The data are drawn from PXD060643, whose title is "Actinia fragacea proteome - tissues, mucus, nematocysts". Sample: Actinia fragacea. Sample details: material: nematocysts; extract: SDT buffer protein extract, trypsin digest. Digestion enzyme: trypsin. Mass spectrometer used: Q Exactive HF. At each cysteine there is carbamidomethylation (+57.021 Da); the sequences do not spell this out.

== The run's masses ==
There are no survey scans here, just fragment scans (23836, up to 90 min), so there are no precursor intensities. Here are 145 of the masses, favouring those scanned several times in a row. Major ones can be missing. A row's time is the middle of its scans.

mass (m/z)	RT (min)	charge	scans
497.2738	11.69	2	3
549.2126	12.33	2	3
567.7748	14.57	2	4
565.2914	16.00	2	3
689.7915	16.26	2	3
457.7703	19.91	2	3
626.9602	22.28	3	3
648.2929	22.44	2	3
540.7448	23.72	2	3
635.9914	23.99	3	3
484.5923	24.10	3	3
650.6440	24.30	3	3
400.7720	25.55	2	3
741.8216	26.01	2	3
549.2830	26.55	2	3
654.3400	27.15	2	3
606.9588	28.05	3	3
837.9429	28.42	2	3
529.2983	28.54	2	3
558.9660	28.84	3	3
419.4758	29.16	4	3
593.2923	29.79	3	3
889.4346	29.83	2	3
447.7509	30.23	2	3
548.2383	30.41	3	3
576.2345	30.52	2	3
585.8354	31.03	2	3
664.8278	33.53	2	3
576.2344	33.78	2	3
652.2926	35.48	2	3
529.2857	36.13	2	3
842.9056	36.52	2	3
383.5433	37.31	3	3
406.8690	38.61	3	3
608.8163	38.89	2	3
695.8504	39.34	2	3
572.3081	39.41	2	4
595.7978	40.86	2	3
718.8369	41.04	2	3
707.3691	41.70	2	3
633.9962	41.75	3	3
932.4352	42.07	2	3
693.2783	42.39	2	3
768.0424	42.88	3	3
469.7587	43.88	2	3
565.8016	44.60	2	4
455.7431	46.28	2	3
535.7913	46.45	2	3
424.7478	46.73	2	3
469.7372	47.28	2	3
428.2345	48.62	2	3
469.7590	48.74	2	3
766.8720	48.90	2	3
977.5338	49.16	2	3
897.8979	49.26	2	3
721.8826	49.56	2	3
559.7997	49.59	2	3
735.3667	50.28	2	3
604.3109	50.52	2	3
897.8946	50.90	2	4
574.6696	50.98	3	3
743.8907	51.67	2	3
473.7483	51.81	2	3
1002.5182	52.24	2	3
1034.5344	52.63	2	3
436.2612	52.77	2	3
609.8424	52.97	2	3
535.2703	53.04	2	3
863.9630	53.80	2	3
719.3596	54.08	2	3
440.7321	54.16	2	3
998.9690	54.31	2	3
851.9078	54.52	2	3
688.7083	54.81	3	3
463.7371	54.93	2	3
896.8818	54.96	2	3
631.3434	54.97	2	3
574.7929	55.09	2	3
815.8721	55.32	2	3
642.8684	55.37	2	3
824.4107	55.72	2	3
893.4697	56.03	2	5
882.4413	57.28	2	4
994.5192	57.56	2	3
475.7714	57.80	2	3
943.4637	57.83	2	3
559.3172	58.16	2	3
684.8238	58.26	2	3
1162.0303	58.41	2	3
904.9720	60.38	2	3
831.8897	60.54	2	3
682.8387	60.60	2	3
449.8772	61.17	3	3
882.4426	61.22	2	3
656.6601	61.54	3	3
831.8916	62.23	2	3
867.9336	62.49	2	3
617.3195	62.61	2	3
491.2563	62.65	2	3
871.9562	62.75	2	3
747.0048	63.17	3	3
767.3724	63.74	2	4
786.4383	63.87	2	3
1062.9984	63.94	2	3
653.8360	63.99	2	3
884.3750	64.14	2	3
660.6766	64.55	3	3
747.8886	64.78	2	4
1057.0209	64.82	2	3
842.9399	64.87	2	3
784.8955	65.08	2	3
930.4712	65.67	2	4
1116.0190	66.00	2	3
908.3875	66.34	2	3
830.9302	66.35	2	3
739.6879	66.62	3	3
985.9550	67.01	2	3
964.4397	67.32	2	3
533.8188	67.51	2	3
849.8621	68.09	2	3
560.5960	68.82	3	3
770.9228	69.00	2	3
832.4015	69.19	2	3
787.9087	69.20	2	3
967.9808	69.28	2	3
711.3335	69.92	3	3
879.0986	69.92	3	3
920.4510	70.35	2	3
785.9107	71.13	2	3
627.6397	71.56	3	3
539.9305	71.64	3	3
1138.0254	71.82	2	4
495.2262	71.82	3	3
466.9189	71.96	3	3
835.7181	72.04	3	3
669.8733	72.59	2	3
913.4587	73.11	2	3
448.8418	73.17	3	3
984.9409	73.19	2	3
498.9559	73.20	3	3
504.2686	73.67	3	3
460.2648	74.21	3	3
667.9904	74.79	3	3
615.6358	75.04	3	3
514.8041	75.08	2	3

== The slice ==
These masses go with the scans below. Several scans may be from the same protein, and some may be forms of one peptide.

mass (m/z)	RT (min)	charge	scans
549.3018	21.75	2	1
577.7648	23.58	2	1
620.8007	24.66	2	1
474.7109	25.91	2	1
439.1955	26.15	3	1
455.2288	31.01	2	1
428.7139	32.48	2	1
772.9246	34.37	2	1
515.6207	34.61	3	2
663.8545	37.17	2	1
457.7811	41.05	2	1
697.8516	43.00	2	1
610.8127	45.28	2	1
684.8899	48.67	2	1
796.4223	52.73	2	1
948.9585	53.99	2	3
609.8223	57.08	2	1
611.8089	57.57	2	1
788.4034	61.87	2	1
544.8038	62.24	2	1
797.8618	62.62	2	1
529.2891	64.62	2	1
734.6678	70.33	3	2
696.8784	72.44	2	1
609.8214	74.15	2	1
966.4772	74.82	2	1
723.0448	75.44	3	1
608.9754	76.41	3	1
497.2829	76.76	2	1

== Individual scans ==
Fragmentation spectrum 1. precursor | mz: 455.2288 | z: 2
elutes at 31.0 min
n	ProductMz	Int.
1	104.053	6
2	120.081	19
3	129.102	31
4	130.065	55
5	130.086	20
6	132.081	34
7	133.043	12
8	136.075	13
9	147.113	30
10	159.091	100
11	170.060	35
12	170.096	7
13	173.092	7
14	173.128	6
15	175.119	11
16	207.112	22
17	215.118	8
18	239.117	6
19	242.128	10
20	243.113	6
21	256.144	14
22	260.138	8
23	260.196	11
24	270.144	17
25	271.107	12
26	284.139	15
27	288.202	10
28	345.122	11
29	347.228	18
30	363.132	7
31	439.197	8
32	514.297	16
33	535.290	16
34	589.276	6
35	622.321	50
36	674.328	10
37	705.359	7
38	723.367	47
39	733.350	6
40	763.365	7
Candidates, best first:
1) WTSGMSIK - high
Peak annotations: 147.11: y(1), 260.20: y(2), 347.23: y(3), 535.29: y(5), 622.32: y(6), 723.37: y(7), 129.10: y(1)-H2O, 130.09: y(1)-NH3, 705.36: y(7)-H2O, 260.14: a(2), 363.13: internal SGMS, 104.05: M immonium, 159.09: W immonium

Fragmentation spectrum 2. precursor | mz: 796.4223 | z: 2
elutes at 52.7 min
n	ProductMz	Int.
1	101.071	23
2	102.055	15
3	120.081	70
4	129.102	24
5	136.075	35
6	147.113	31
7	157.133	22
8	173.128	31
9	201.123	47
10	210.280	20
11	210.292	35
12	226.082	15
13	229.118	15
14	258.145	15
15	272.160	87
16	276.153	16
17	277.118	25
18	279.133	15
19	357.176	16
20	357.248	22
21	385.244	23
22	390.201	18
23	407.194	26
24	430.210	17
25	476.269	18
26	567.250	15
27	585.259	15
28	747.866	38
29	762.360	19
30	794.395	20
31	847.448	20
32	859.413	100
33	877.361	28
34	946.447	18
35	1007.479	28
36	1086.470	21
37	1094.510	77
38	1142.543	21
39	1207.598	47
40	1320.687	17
Candidates, best first:
1) TVAILSCGSNISIEK - high
Peak annotations: 147.11: y(1), 276.15: y(2), 476.27: y(4), 847.45: y(8), 1007.48: y(9), 1094.51: y(10), 1207.60: y(11), 1320.69: y(12), 201.12: b(2), 272.16: b(3), 385.24: b(4), 129.10: y(1)-H2O, 258.15: y(2)-H2O, 173.13: a(2), 357.25: a(4), 102.06: E immonium

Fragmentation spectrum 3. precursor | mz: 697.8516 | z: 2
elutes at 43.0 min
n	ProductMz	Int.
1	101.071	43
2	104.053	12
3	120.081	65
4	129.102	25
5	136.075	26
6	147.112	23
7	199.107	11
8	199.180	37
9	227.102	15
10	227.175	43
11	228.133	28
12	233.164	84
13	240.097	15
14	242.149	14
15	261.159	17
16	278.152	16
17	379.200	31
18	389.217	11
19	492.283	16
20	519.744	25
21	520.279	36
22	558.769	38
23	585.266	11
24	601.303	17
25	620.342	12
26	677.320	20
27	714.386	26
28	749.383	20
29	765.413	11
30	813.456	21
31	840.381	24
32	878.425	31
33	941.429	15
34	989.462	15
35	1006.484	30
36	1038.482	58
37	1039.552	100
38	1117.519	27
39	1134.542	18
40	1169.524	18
Candidates, best first: no reliable match

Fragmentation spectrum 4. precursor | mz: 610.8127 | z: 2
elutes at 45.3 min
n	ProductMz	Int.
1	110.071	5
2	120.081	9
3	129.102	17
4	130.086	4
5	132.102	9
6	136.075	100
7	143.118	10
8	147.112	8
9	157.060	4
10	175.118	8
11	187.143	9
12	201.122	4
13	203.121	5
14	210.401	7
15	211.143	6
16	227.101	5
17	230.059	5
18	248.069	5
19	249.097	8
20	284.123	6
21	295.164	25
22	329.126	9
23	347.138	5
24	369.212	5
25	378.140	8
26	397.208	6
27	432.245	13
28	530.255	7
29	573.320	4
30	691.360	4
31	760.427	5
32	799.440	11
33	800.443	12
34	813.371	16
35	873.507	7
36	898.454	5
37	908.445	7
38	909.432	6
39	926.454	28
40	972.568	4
Candidates, best first:
1) KNEGTPEGLYL - fairly high
Peak annotations: 132.10: y(1), 295.16: y(2), 691.36: y(6), 530.26: b(5), 813.37: b(8), 926.45: b(9), 908.45: b(9)-H2O, 909.43: b(9)-NH3, 898.45: a(9), 227.10: internal PE, 284.12: internal PEG, 397.21: internal PEGL, 136.08: Y immonium

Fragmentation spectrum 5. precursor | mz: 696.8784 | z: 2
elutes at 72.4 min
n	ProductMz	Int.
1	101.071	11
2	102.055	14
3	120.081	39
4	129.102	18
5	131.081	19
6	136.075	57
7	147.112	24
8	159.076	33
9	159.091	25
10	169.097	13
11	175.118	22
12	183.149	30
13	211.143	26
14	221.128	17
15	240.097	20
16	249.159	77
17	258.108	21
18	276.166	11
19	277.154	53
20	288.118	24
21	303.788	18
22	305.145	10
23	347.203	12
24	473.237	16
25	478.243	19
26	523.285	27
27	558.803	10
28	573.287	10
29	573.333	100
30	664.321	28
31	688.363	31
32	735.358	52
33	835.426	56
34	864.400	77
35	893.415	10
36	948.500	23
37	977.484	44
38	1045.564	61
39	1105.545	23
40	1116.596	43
Candidates, best first:
1) YIAPLFDPLTSR - high
Peak annotations: 175.12: y(1), 573.33: y(5), 688.36: y(6), 835.43: y(7), 1045.56: y(9), 523.29: y(9) 2+, 1116.60: y(10), 558.80: y(10) 2+, 277.15: b(2), 249.16: a(2), 169.10: internal AP, 183.15: internal PL-CO, 211.14: internal PL, 473.24: internal PLFD, 120.08: F immonium, 136.08: Y immonium
Further peaks fit a co-eluting peptide: SAEQLEAWMATR (2+, m/z 696.83): 159.08: b(2), 276.17: y(2), 288.12: b(3), 347.20: y(3), 478.24: y(4), 664.32: y(5), 735.36: y(6), 864.40: y(7), 977.48: y(8), 1105.55: y(9)

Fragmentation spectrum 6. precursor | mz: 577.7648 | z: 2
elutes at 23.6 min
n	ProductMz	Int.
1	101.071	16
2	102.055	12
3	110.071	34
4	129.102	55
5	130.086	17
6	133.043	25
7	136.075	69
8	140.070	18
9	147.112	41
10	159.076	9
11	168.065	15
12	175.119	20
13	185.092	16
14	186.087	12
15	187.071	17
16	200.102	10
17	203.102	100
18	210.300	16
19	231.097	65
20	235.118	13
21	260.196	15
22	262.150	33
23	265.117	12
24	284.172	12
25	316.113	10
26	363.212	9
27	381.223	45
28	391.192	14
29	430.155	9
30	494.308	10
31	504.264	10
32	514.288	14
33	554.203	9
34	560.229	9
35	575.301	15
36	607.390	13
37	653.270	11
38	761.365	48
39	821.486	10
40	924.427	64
Candidates, best first:
1) TEYGEADEIK - high
Peak annotations: 147.11: y(1), 260.20: y(2), 504.26: y(4), 575.30: y(5), 761.37: y(7), 924.43: y(8), 231.10: b(2), 129.10: y(1)-H2O, 130.09: y(1)-NH3, 203.10: a(2), 159.08: internal GE-CO, 187.07: internal GE, 316.11: internal EAD, 102.06: E immonium, 136.08: Y immonium

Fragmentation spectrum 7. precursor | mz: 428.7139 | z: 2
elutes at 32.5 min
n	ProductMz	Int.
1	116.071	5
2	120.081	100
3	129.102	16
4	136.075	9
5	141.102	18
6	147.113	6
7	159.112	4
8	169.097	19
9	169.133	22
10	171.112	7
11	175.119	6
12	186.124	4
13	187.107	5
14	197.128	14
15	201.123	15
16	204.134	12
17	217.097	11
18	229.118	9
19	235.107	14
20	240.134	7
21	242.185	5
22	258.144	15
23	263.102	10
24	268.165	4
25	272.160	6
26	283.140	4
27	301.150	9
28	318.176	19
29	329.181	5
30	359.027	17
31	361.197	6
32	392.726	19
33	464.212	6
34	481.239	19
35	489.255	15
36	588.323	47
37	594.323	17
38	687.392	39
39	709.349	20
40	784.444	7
Candidates, best first:
1) FDIYNGK - high
Peak annotations: 147.11: y(1), 204.13: y(2), 318.18: y(3), 481.24: y(4), 594.32: y(5), 709.35: y(6), 263.10: b(2), 129.10: y(1)-H2O, 186.12: y(2)-H2O, 187.11: y(2)-NH3, 301.15: y(3)-NH3, 464.21: y(4)-NH3, 235.11: a(2), 201.12: internal DI-CO, 229.12: internal DI, 120.08: F immonium, 136.08: Y immonium

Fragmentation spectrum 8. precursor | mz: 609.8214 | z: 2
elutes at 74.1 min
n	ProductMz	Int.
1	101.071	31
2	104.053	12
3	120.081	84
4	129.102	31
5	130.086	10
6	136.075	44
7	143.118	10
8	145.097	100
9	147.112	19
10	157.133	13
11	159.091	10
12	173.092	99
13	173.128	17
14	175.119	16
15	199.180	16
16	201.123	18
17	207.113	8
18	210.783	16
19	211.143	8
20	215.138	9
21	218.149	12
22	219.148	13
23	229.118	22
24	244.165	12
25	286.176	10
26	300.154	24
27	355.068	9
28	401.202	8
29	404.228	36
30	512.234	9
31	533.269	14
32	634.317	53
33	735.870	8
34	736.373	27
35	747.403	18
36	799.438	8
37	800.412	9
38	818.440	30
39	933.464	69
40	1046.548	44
Candidates, best first:
1) TALDAITEWAK - high
Peak annotations: 147.11: y(1), 218.15: y(2), 404.23: y(3), 533.27: y(4), 634.32: y(5), 747.40: y(6), 818.44: y(7), 933.46: y(8), 1046.55: y(9), 173.09: b(2), 286.18: b(3), 401.20: b(4), 129.10: y(1)-H2O, 130.09: y(1)-NH3, 201.12: y(2)-NH3, 145.10: a(2), 215.14: internal IT, 229.12: internal LD, 300.15: internal ALD, 159.09: W immonium

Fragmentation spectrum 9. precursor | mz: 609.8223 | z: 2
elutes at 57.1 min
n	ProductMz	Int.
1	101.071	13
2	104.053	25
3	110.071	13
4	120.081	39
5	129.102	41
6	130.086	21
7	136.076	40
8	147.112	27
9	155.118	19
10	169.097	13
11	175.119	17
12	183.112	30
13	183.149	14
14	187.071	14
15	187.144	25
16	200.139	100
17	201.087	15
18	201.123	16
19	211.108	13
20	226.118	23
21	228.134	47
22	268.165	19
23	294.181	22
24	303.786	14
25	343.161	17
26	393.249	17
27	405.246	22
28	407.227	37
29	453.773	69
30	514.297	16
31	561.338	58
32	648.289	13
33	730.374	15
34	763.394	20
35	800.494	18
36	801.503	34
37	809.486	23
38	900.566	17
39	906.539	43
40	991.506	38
Candidates, best first:
1) NLDLSDPAVFK - high
Peak annotations: 147.11: y(1), 294.18: y(2), 393.25: y(3), 561.34: y(5), 763.39: y(7), 991.51: y(9), 228.13: b(2), 343.16: b(3), 129.10: y(1)-H2O, 130.09: y(1)-NH3, 211.11: b(2)-NH3, 200.14: a(2), 268.17: internal PAV, 120.08: F immonium

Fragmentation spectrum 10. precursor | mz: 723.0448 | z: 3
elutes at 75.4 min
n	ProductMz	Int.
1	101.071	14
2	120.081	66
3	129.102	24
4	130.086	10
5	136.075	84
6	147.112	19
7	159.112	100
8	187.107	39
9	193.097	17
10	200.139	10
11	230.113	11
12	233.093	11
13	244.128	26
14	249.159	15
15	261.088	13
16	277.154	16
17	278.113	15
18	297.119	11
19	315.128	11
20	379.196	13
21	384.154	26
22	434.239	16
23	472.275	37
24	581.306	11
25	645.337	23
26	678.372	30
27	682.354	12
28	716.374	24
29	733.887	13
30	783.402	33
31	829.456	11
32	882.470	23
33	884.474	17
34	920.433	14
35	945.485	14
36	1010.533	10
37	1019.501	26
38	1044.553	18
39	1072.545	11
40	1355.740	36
Candidates, best first:
1) SVGYYIEPTIVETKDPLDK - fairly high
Peak annotations: 147.11: y(1), 472.28: y(4), 945.49: y(8), 1044.55: y(9), 1355.74: y(12), 678.37: y(12) 2+, 187.11: b(2), 244.13: b(3), 129.10: y(1)-H2O, 130.09: y(1)-NH3, 733.89: y(13)-H2O 2+, 159.11: a(2), 249.16: internal YI-CO, 277.15: internal YI, 384.15: internal GYY, 136.08: Y immonium
Further peaks fit a co-eluting peptide: YNSADEDNFTQVTTFWTK (3+, m/z 722.99): 278.11: b(2), 434.24: y(3), 581.31: y(4), 682.35: y(5), 783.40: y(6), 882.47: y(7), 1010.53: y(8)

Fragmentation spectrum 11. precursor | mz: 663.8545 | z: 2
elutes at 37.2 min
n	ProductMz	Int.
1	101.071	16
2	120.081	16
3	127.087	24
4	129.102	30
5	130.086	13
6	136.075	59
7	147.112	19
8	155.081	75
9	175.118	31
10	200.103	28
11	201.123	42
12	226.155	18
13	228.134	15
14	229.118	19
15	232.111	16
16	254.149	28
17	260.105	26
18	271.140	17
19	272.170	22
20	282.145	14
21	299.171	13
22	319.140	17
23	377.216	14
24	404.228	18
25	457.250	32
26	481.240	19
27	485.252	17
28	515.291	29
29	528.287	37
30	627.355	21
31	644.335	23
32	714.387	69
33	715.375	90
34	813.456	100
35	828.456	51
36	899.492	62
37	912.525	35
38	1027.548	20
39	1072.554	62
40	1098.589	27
Candidates, best first: not identified

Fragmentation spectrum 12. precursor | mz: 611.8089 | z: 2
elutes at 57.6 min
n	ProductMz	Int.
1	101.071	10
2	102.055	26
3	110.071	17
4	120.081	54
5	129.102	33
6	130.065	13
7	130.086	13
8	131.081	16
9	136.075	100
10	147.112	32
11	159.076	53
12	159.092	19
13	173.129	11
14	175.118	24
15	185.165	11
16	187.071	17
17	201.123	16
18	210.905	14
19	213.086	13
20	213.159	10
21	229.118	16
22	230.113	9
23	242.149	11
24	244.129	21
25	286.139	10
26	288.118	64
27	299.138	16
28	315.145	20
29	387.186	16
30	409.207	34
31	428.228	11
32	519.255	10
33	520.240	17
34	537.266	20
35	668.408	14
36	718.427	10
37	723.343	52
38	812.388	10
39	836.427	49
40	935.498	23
Candidates, best first:
1) TGEVLWQFDK - high
Peak annotations: 147.11: y(1), 409.21: y(3), 537.27: y(4), 723.34: y(5), 836.43: y(6), 935.50: y(7), 159.08: b(2), 288.12: b(3), 387.19: b(4), 129.10: y(1)-H2O, 130.09: y(1)-NH3, 244.13: y(2)-H2O, 519.26: y(4)-H2O, 520.24: y(4)-NH3, 131.08: a(2), 185.17: internal VL-CO, 187.07: internal GE, 201.12: internal EV-CO, 213.16: internal VL, 229.12: internal EV, 286.14: internal GEV, 315.15: internal WQ, 428.23: internal LWQ, 101.07: Q immonium, 102.06: E immonium, 120.08: F immonium, 159.09: W immonium

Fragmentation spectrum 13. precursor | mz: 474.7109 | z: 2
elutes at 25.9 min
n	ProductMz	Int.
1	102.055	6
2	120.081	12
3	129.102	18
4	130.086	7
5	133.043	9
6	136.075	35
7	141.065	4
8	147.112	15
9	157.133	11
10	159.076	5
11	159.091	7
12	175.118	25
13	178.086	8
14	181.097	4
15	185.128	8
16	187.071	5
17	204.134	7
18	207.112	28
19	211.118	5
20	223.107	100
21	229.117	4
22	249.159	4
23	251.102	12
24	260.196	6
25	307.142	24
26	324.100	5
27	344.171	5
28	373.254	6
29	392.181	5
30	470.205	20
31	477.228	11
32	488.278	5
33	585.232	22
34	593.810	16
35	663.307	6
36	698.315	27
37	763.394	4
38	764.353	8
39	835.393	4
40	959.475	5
Candidates, best first:
1) SYIDYCK - high
Peak annotations: 147.11: y(1), 307.14: y(2), 470.21: y(3), 585.23: y(4), 698.32: y(5), 251.10: b(2), 129.10: y(1)-H2O, 130.09: y(1)-NH3, 223.11: a(2), 229.12: internal ID, 324.10: internal YC, 392.18: internal YID, 133.04: C(cam) immonium, 136.08: Y immonium

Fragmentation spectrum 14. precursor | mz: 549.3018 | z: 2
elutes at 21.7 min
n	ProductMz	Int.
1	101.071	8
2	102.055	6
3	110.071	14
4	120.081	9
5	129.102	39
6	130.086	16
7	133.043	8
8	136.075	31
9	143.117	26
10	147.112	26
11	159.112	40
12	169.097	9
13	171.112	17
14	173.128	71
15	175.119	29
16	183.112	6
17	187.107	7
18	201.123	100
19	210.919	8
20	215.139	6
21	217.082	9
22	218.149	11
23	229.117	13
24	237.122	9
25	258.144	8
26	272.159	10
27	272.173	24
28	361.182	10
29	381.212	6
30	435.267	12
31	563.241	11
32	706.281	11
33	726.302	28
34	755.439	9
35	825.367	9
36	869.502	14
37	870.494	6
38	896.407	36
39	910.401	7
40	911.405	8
Candidates, best first:
1) DLNSTHLVAK - fairly high
Peak annotations: 147.11: y(1), 218.15: y(2), 755.44: y(7), 229.12: b(2), 129.10: y(1)-H2O, 130.09: y(1)-NH3, 201.12: a(2), 110.07: H immonium
Further peaks fit a co-eluting peptide: TVAVYSDADR (2+, m/z 548.77): 175.12: y(1), 272.16: b(3), 361.18: y(3), 563.24: y(5), 726.30: y(6), 896.41: y(8)

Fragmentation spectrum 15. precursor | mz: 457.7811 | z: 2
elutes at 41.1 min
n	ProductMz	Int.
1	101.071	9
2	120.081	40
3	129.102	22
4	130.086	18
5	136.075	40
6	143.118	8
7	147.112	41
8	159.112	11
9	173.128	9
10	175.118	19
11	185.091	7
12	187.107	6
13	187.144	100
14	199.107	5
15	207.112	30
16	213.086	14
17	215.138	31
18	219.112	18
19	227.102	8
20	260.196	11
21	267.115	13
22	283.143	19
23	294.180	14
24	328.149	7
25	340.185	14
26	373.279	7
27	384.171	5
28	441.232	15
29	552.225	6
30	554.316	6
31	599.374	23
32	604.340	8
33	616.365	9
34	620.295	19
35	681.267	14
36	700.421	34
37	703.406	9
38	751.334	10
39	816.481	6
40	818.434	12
Candidates, best first:
1) TLTPELIK - high
Peak annotations: 147.11: y(1), 260.20: y(2), 373.28: y(3), 599.37: y(5), 700.42: y(6), 215.14: b(2), 129.10: y(1)-H2O, 130.09: y(1)-NH3, 187.14: a(2), 328.15: internal TPE, 340.19: internal PEL, 441.23: internal LTPE

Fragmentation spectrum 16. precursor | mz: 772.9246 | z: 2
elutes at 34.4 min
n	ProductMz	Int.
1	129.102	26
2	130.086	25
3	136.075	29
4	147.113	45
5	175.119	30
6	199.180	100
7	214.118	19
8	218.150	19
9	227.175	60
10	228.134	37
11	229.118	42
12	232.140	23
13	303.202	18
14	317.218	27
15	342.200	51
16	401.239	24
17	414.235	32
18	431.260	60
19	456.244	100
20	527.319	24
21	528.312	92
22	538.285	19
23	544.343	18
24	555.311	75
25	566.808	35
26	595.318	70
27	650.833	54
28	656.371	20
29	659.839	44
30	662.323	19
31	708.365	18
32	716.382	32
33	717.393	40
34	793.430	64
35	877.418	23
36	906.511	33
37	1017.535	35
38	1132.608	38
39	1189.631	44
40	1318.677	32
Candidates, best first:
1) LLEGPELHQPQGVK - high
Peak annotations: 147.11: y(1), 303.20: y(3), 431.26: y(4), 528.31: y(5), 656.37: y(6), 793.43: y(7), 906.51: y(8), 1132.61: y(10), 566.81: y(10) 2+, 1189.63: y(11), 595.32: y(11) 2+, 1318.68: y(12), 659.84: y(12) 2+, 716.38: y(13) 2+, 227.18: b(2), 1017.54: b(9), 129.10: y(1)-H2O, 130.09: y(1)-NH3, 414.24: y(4)-NH3, 650.83: y(12)-H2O 2+, 199.18: a(2)

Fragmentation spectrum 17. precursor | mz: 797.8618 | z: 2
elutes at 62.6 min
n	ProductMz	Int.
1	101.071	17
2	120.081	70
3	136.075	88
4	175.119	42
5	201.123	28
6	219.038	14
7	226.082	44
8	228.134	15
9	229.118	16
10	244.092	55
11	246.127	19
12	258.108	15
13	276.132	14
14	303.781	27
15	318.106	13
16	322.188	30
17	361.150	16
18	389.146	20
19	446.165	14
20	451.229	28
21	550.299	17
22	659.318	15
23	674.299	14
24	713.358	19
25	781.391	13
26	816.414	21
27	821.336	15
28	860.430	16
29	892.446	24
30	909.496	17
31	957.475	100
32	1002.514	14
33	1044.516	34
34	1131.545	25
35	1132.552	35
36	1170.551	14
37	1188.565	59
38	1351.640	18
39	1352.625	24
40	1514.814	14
Candidates, best first:
1) ENYGSSPFYVEFR - high
Peak annotations: 175.12: y(1), 322.19: y(2), 451.23: y(3), 550.30: y(4), 713.36: y(5), 860.43: y(6), 957.48: y(7), 1044.52: y(8), 1131.55: y(9), 1188.57: y(10), 1351.64: y(11), 244.09: b(2), 1170.55: y(10)-H2O, 226.08: b(2)-H2O, 389.15: b(3)-H2O, 446.17: b(4)-H2O, 201.12: internal VE-CO, 229.12: internal VE, 120.08: F immonium, 136.08: Y immonium, 1132.55: y(9) isotope

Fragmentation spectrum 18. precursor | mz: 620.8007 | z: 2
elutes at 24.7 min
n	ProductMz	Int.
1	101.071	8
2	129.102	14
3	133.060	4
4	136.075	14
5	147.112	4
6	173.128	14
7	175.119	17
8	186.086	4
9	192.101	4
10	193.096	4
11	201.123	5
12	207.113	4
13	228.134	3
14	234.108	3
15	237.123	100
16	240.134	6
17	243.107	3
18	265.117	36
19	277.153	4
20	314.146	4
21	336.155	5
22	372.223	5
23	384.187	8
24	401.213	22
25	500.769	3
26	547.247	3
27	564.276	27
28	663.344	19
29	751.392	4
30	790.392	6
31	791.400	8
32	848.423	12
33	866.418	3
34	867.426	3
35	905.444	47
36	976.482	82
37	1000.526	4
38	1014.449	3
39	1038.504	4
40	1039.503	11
Candidates, best first:
1) TYAGGQVYPER - high
Peak annotations: 175.12: y(1), 401.21: y(3), 564.28: y(4), 663.34: y(5), 791.40: y(6), 848.42: y(7), 905.44: y(8), 976.48: y(9), 265.12: b(2), 336.16: b(3), 384.19: y(3)-NH3, 547.25: y(4)-NH3, 237.12: a(2), 186.09: internal GQ, 228.13: internal QV, 243.11: internal GGQ, 314.15: internal AGGQ, 101.07: Q immonium, 136.08: Y immonium

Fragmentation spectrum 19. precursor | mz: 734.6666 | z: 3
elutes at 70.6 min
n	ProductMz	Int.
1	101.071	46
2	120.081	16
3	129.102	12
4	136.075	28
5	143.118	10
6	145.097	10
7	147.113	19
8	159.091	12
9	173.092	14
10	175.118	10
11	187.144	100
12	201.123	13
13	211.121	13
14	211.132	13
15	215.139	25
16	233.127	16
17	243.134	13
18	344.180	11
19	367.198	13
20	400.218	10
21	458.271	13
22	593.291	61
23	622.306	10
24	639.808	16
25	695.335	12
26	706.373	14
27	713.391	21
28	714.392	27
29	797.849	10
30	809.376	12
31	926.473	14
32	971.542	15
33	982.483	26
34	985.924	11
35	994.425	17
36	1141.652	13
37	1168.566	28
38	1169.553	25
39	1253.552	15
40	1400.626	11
Candidates, best first:
1) TLEYTGHFGGGCINEGQSFK - fairly high
Peak annotations: 147.11: y(1), 695.34: y(6), 809.38: y(7), 1253.55: y(12), 1400.63: y(13), 797.85: y(15) 2+, 994.43: y(18) 2+, 215.14: b(2), 344.18: b(3), 129.10: y(1)-H2O, 985.92: y(18)-NH3 2+, 187.14: a(2), 101.07: Q immonium, 120.08: F immonium, 136.08: Y immonium

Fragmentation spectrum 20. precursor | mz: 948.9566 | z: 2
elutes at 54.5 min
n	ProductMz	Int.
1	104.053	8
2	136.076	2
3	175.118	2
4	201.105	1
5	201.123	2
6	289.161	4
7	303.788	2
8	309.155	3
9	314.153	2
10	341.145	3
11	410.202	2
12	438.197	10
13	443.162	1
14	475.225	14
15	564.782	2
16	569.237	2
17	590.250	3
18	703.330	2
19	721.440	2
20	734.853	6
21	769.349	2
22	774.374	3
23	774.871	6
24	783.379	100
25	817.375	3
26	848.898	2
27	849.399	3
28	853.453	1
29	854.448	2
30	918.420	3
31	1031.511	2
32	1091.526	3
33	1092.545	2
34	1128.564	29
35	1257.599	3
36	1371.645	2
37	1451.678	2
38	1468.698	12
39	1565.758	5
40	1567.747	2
Candidates, best first:
1) LSMPPNEPLTNIDGENR - high
Peak annotations: 175.12: y(1), 289.16: y(2), 475.23: y(4), 590.25: y(5), 703.33: y(6), 817.38: y(7), 918.42: y(8), 1031.51: y(9), 1128.56: y(10), 564.78: y(10) 2+, 1257.60: y(11), 1371.65: y(12), 1468.70: y(13), 734.85: y(13) 2+, 1565.76: y(14), 783.38: y(14) 2+, 848.90: y(15) 2+, 201.12: b(2), 769.35: b(7), 1451.68: y(13)-NH3, 774.37: y(14)-H2O 2+, 774.87: y(14)-NH3 2+, 314.15: b(3)-H2O, 309.16: internal PPN, 341.15: internal PNE, 438.20: internal PPNE, 104.05: M immonium, 849.40: y(15) 2+ isotope

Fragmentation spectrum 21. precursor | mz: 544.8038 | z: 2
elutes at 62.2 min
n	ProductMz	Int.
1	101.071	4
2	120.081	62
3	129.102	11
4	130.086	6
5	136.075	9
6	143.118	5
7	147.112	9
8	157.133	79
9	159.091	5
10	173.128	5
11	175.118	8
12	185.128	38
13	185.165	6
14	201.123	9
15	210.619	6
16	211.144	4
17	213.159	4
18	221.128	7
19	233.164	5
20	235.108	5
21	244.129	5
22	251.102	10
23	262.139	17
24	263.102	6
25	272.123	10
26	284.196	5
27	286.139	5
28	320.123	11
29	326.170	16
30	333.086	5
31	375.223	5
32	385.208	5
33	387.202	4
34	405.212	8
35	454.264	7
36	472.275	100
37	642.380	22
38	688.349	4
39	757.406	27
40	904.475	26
Candidates, best first:
1) ALFDGIPLDK - high
Peak annotations: 147.11: y(1), 262.14: y(2), 375.22: y(3), 472.28: y(4), 642.38: y(6), 757.41: y(7), 904.48: y(8), 185.13: b(2), 129.10: y(1)-H2O, 130.09: y(1)-NH3, 244.13: y(2)-H2O, 454.26: y(4)-H2O, 157.13: a(2), 211.14: internal IP, 235.11: internal FD-CO, 263.10: internal FD, 286.14: internal DGI, 320.12: internal FDG, 326.17: internal PLD, 120.08: F immonium

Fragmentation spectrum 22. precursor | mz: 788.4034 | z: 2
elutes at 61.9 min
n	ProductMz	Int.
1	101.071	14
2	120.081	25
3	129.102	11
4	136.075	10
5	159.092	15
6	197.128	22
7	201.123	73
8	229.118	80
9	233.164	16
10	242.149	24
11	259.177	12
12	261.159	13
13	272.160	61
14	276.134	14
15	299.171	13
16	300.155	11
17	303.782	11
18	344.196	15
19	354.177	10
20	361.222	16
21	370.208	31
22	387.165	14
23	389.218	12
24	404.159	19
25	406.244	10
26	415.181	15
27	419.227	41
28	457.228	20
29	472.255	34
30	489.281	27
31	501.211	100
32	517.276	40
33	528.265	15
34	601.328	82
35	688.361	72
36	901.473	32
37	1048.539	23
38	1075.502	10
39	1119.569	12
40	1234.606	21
Candidates, best first:
1) DIIDAFNVSPQQTK - high
Peak annotations: 601.33: y(5), 688.36: y(6), 901.47: y(8), 1048.54: y(9), 1119.57: y(10), 1234.61: y(11), 229.12: b(2), 457.23: b(4), 528.27: b(5), 129.10: y(1)-H2O, 201.12: a(2), 300.16: internal IDA, 354.18: internal PQQ, 101.07: Q immonium, 120.08: F immonium

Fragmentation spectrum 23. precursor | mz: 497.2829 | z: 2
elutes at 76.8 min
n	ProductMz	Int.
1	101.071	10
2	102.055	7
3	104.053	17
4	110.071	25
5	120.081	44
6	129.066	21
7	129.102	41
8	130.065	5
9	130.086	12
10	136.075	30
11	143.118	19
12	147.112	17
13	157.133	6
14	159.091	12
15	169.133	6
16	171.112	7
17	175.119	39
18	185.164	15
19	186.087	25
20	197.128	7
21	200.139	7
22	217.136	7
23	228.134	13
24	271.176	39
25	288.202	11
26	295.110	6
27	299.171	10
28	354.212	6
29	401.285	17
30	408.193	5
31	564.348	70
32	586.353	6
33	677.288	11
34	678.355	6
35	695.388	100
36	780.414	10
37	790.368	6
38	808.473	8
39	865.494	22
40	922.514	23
Candidates, best first:
1) AGGLMYLLR - high
Peak annotations: 175.12: y(1), 288.20: y(2), 401.29: y(3), 564.35: y(4), 695.39: y(5), 808.47: y(6), 865.49: y(7), 922.51: y(8), 129.07: b(2), 186.09: b(3), 299.17: b(4), 271.18: y(2)-NH3, 101.07: a(2), 143.12: internal GL-CO, 171.11: internal GL, 228.13: internal GGL, 295.11: internal MY, 408.19: internal LMY, 104.05: M immonium, 136.08: Y immonium

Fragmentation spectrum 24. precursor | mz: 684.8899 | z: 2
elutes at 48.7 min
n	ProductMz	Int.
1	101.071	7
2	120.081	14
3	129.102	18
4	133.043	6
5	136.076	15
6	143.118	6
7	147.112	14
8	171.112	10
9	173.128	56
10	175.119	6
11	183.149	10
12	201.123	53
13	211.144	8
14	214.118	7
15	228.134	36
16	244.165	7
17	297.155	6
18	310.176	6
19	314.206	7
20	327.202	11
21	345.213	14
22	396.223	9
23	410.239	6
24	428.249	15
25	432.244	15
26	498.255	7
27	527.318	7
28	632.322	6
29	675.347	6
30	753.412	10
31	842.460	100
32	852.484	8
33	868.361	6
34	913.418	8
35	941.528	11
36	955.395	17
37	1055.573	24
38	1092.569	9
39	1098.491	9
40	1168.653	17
Candidates, best first:
1) TVLNVPLAESPTK - medium
Peak annotations: 147.11: y(1), 345.21: y(3), 432.24: y(4), 632.32: y(6), 842.46: y(8), 941.53: y(9), 1055.57: y(10), 1168.65: y(11), 201.12: b(2), 314.21: b(3), 428.25: b(4), 527.32: b(5), 129.10: y(1)-H2O, 327.20: y(3)-H2O, 410.24: b(4)-H2O, 173.13: a(2), 183.15: internal PL-CO, 211.14: internal PL, 214.12: internal NV, 228.13: internal LN, 498.26: internal PLAES

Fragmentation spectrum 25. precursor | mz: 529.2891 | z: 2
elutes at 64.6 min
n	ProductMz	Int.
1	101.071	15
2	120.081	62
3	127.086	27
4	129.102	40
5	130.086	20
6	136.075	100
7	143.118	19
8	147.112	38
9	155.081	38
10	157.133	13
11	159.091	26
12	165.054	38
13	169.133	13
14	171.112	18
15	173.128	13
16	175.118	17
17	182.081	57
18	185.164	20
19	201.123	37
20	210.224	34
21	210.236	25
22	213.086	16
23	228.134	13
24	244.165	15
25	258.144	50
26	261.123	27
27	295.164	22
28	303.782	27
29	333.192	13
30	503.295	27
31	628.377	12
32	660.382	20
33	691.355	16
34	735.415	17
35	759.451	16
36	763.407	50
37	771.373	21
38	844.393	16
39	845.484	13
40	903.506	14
Candidates, best first:
1) KNLFPYIY - fairly high
Peak annotations: 182.08: y(1), 295.16: y(2), 503.30: b(4), 763.41: b(6), 735.42: a(6), 120.08: F immonium, 136.08: Y immonium

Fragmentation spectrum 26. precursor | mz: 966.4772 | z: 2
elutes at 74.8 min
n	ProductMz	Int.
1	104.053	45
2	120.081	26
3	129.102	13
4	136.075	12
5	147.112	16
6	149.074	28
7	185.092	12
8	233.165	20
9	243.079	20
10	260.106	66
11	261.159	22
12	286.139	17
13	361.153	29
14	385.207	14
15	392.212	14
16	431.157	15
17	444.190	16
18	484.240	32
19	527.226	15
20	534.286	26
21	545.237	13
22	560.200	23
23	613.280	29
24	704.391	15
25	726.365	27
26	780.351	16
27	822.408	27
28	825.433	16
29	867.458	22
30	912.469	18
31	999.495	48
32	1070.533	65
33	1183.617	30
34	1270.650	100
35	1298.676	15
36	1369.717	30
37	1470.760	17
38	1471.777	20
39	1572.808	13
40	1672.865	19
Candidates, best first:
1) LFFGSNDGNIYAVAASTGK - fairly high
Peak annotations: 147.11: y(1), 392.21: y(4), 534.29: y(6), 704.39: y(8), 867.46: y(9), 261.16: b(2), 129.10: y(1)-H2O, 233.17: a(2), 120.08: F immonium, 136.08: Y immonium

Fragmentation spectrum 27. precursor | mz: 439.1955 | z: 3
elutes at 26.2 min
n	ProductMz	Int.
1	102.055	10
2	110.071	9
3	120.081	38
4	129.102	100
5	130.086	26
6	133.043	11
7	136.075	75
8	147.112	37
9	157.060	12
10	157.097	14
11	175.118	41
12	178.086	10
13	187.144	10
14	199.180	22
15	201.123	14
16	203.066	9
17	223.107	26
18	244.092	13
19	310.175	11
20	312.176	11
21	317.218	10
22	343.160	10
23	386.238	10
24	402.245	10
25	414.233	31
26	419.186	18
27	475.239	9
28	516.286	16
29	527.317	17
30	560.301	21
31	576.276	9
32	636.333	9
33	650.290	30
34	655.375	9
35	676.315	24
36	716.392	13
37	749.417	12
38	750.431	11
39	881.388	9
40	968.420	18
Candidates, best first:
1) YSPSGSDFYHR - high
Peak annotations: 175.12: y(1), 312.18: y(2), 475.24: y(3), 881.39: y(7), 968.42: y(8), 223.11: a(2), 110.07: H immonium, 120.08: F immonium, 136.08: Y immonium

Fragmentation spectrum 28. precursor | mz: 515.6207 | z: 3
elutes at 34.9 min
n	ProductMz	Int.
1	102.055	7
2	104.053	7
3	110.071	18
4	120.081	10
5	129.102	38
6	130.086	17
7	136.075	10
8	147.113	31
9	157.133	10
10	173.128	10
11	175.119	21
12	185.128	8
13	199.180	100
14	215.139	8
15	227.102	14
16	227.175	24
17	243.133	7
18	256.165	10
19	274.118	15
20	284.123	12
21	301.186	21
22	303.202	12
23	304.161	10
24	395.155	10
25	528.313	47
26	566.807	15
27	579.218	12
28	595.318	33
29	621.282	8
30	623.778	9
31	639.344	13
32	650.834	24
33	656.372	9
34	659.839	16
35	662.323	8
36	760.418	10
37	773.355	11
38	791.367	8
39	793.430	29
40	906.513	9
The same neutral mass as scan 16, in a different charge state and at about the same time. Recurring here: that scan's y(3), y(5), y(6), y(7), y(8), y(10) 2+, y(11) 2+ and y(12) 2+.
Candidates, best first:
1) LLEGPELHQPQGVK - high
Peak annotations: 147.11: y(1), 303.20: y(3), 528.31: y(5), 656.37: y(6), 793.43: y(7), 906.51: y(8), 566.81: y(10) 2+, 595.32: y(11) 2+, 659.84: y(12) 2+, 227.18: b(2), 129.10: y(1)-H2O, 130.09: y(1)-NH3, 650.83: y(12)-H2O 2+, 199.18: a(2), 215.14: internal LE-CO, 227.10: internal PE, 243.13: internal LE, 284.12: internal EGP, 102.06: E immonium, 110.07: H immonium

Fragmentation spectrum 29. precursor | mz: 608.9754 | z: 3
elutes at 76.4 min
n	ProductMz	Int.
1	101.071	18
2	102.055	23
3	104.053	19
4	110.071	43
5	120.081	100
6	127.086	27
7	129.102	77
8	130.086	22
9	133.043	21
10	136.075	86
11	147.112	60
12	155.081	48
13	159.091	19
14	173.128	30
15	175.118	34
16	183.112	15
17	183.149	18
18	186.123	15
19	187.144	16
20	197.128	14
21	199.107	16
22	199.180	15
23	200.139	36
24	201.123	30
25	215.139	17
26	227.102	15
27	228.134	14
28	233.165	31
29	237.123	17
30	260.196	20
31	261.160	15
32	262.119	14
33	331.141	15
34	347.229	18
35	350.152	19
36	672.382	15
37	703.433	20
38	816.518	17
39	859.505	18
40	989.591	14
Candidates, best first:
1) GPYPTMYTNKPWTIR - low
Peak annotations: 175.12: y(1), 672.38: y(5), 155.08: b(2), 186.12: y(3)-H2O 2+, 127.09: a(2), 104.05: M immonium, 136.08: Y immonium, 159.09: W immonium

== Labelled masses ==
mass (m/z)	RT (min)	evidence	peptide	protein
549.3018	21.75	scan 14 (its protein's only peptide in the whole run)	DLNSTHLVAK	ER membrane protein complex subunit 4 (A0A6P8HWB4) (rests on one peptide)
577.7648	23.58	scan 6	TEYGEADEIK	methylmalonyl-CoA mutase (A0A6P8I564)
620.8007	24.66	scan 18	TYAGGQVYPER	thioredoxin-dependent peroxiredoxin (A0A6P8IL11)
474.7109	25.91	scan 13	SYIDYCK	Multifunctional fusion protein (A0A6P8HW32)
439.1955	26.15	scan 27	YSPSGSDFYHR	Uncharacterized protein LOC116291382 (A0A6P8HF83)
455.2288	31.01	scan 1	WTSGMSIK	Multifunctional fusion protein (A0A6P8HW32)
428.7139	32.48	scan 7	FDIYNGK	Multifunctional fusion protein (A0A6P8HW32)
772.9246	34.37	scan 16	LLEGPELHQPQGVK	Multifunctional fusion protein (A0A6P8HW32)
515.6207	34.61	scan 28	LLEGPELHQPQGVK	Multifunctional fusion protein (A0A6P8HW32)
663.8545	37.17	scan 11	unknown	-
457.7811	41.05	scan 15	TLTPELIK	methylmalonyl-CoA mutase (A0A6P8I564)
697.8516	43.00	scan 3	unknown	-
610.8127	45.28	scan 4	KNEGTPEGLYL	26S proteasome regulatory subunit 4 (A0A6P8ID21)
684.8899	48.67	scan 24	TVLNVPLAESPTK (uncertain)	-
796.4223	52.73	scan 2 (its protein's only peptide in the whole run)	TVAILSCGSNISIEK	L-serine deaminase (A0A6P8HTH8) (rests on one peptide)
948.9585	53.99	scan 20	LSMPPNEPLTNIDGENR	Multifunctional fusion protein (A0A6P8HW32)
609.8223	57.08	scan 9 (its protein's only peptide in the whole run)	NLDLSDPAVFK	Leucine-rich repeat-containing protein 47-like (A0A6P8IJ21) (rests on one peptide)
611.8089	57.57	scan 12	TGEVLWQFDK	Uncharacterized protein LOC116291382 (A0A6P8HF83)
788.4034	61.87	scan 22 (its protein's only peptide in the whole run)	DIIDAFNVSPQQTK	Uncharacterized protein LOC116301511 (A0A6P8II92) (rests on one peptide)
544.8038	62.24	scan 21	ALFDGIPLDK	methylmalonyl-CoA mutase (A0A6P8I564)
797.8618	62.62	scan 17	ENYGSSPFYVEFR	Uncharacterized protein LOC116291382 (A0A6P8HF83)
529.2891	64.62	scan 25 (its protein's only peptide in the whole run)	KNLFPYIY	Steroid 5-alpha-reductase DET2-like (A0A6P8HLN3) (rests on one peptide)
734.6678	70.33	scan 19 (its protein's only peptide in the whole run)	TLEYTGHFGGGCINEGQSFK	protein-ribulosamine 3-kinase (A0A6P8H884) (rests on one peptide)
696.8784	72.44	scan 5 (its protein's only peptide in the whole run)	YIAPLFDPLTSR	Uncharacterized protein C05D11.1-like (A0A6P8HX83) (rests on one peptide)
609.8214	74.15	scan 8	TALDAITEWAK	methylmalonyl-CoA mutase (A0A6P8I564)
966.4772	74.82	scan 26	LFFGSNDGNIYAVAASTGK	Uncharacterized protein LOC116291382 (A0A6P8HF83)
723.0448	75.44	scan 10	SVGYYIEPTIVETKDPLDK	Multifunctional fusion protein (A0A6P8HW32)
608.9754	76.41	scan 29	GPYPTMYTNKPWTIR (uncertain)	methylmalonyl-CoA mutase (A0A6P8I564), if the peptide is right
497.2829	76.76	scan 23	AGGLMYLLR	Multifunctional fusion protein (A0A6P8HW32)

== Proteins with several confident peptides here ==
- Scans 1, 7, 10, 13, 16, 20, 23 and 28: 7 peptides of Multifunctional fusion protein (LOC116293545, A0A6P8HW32, Actinia tenebrosa). These scans cover residues 21-37, 162-168, 170-183, 393-399, 415-433 and 523-539 of its 554 residues.
- Scans 6, 8, 15 and 21: 4 peptides of methylmalonyl-CoA mutase (LOC116299207, A0A6P8I564, Actinia tenebrosa). These scans cover residues 167-176, 527-537, 584-593 and 675-682 of its 746 residues. Scan 29 may belong here too.
- Scans 12, 17, 26 and 27: 4 peptides of Uncharacterized protein LOC116291382 (LOC116291382, A0A6P8HF83, Actinia tenebrosa). These scans cover residues 52-62, 93-105, 728-746 and 830-839 of its 1029 residues.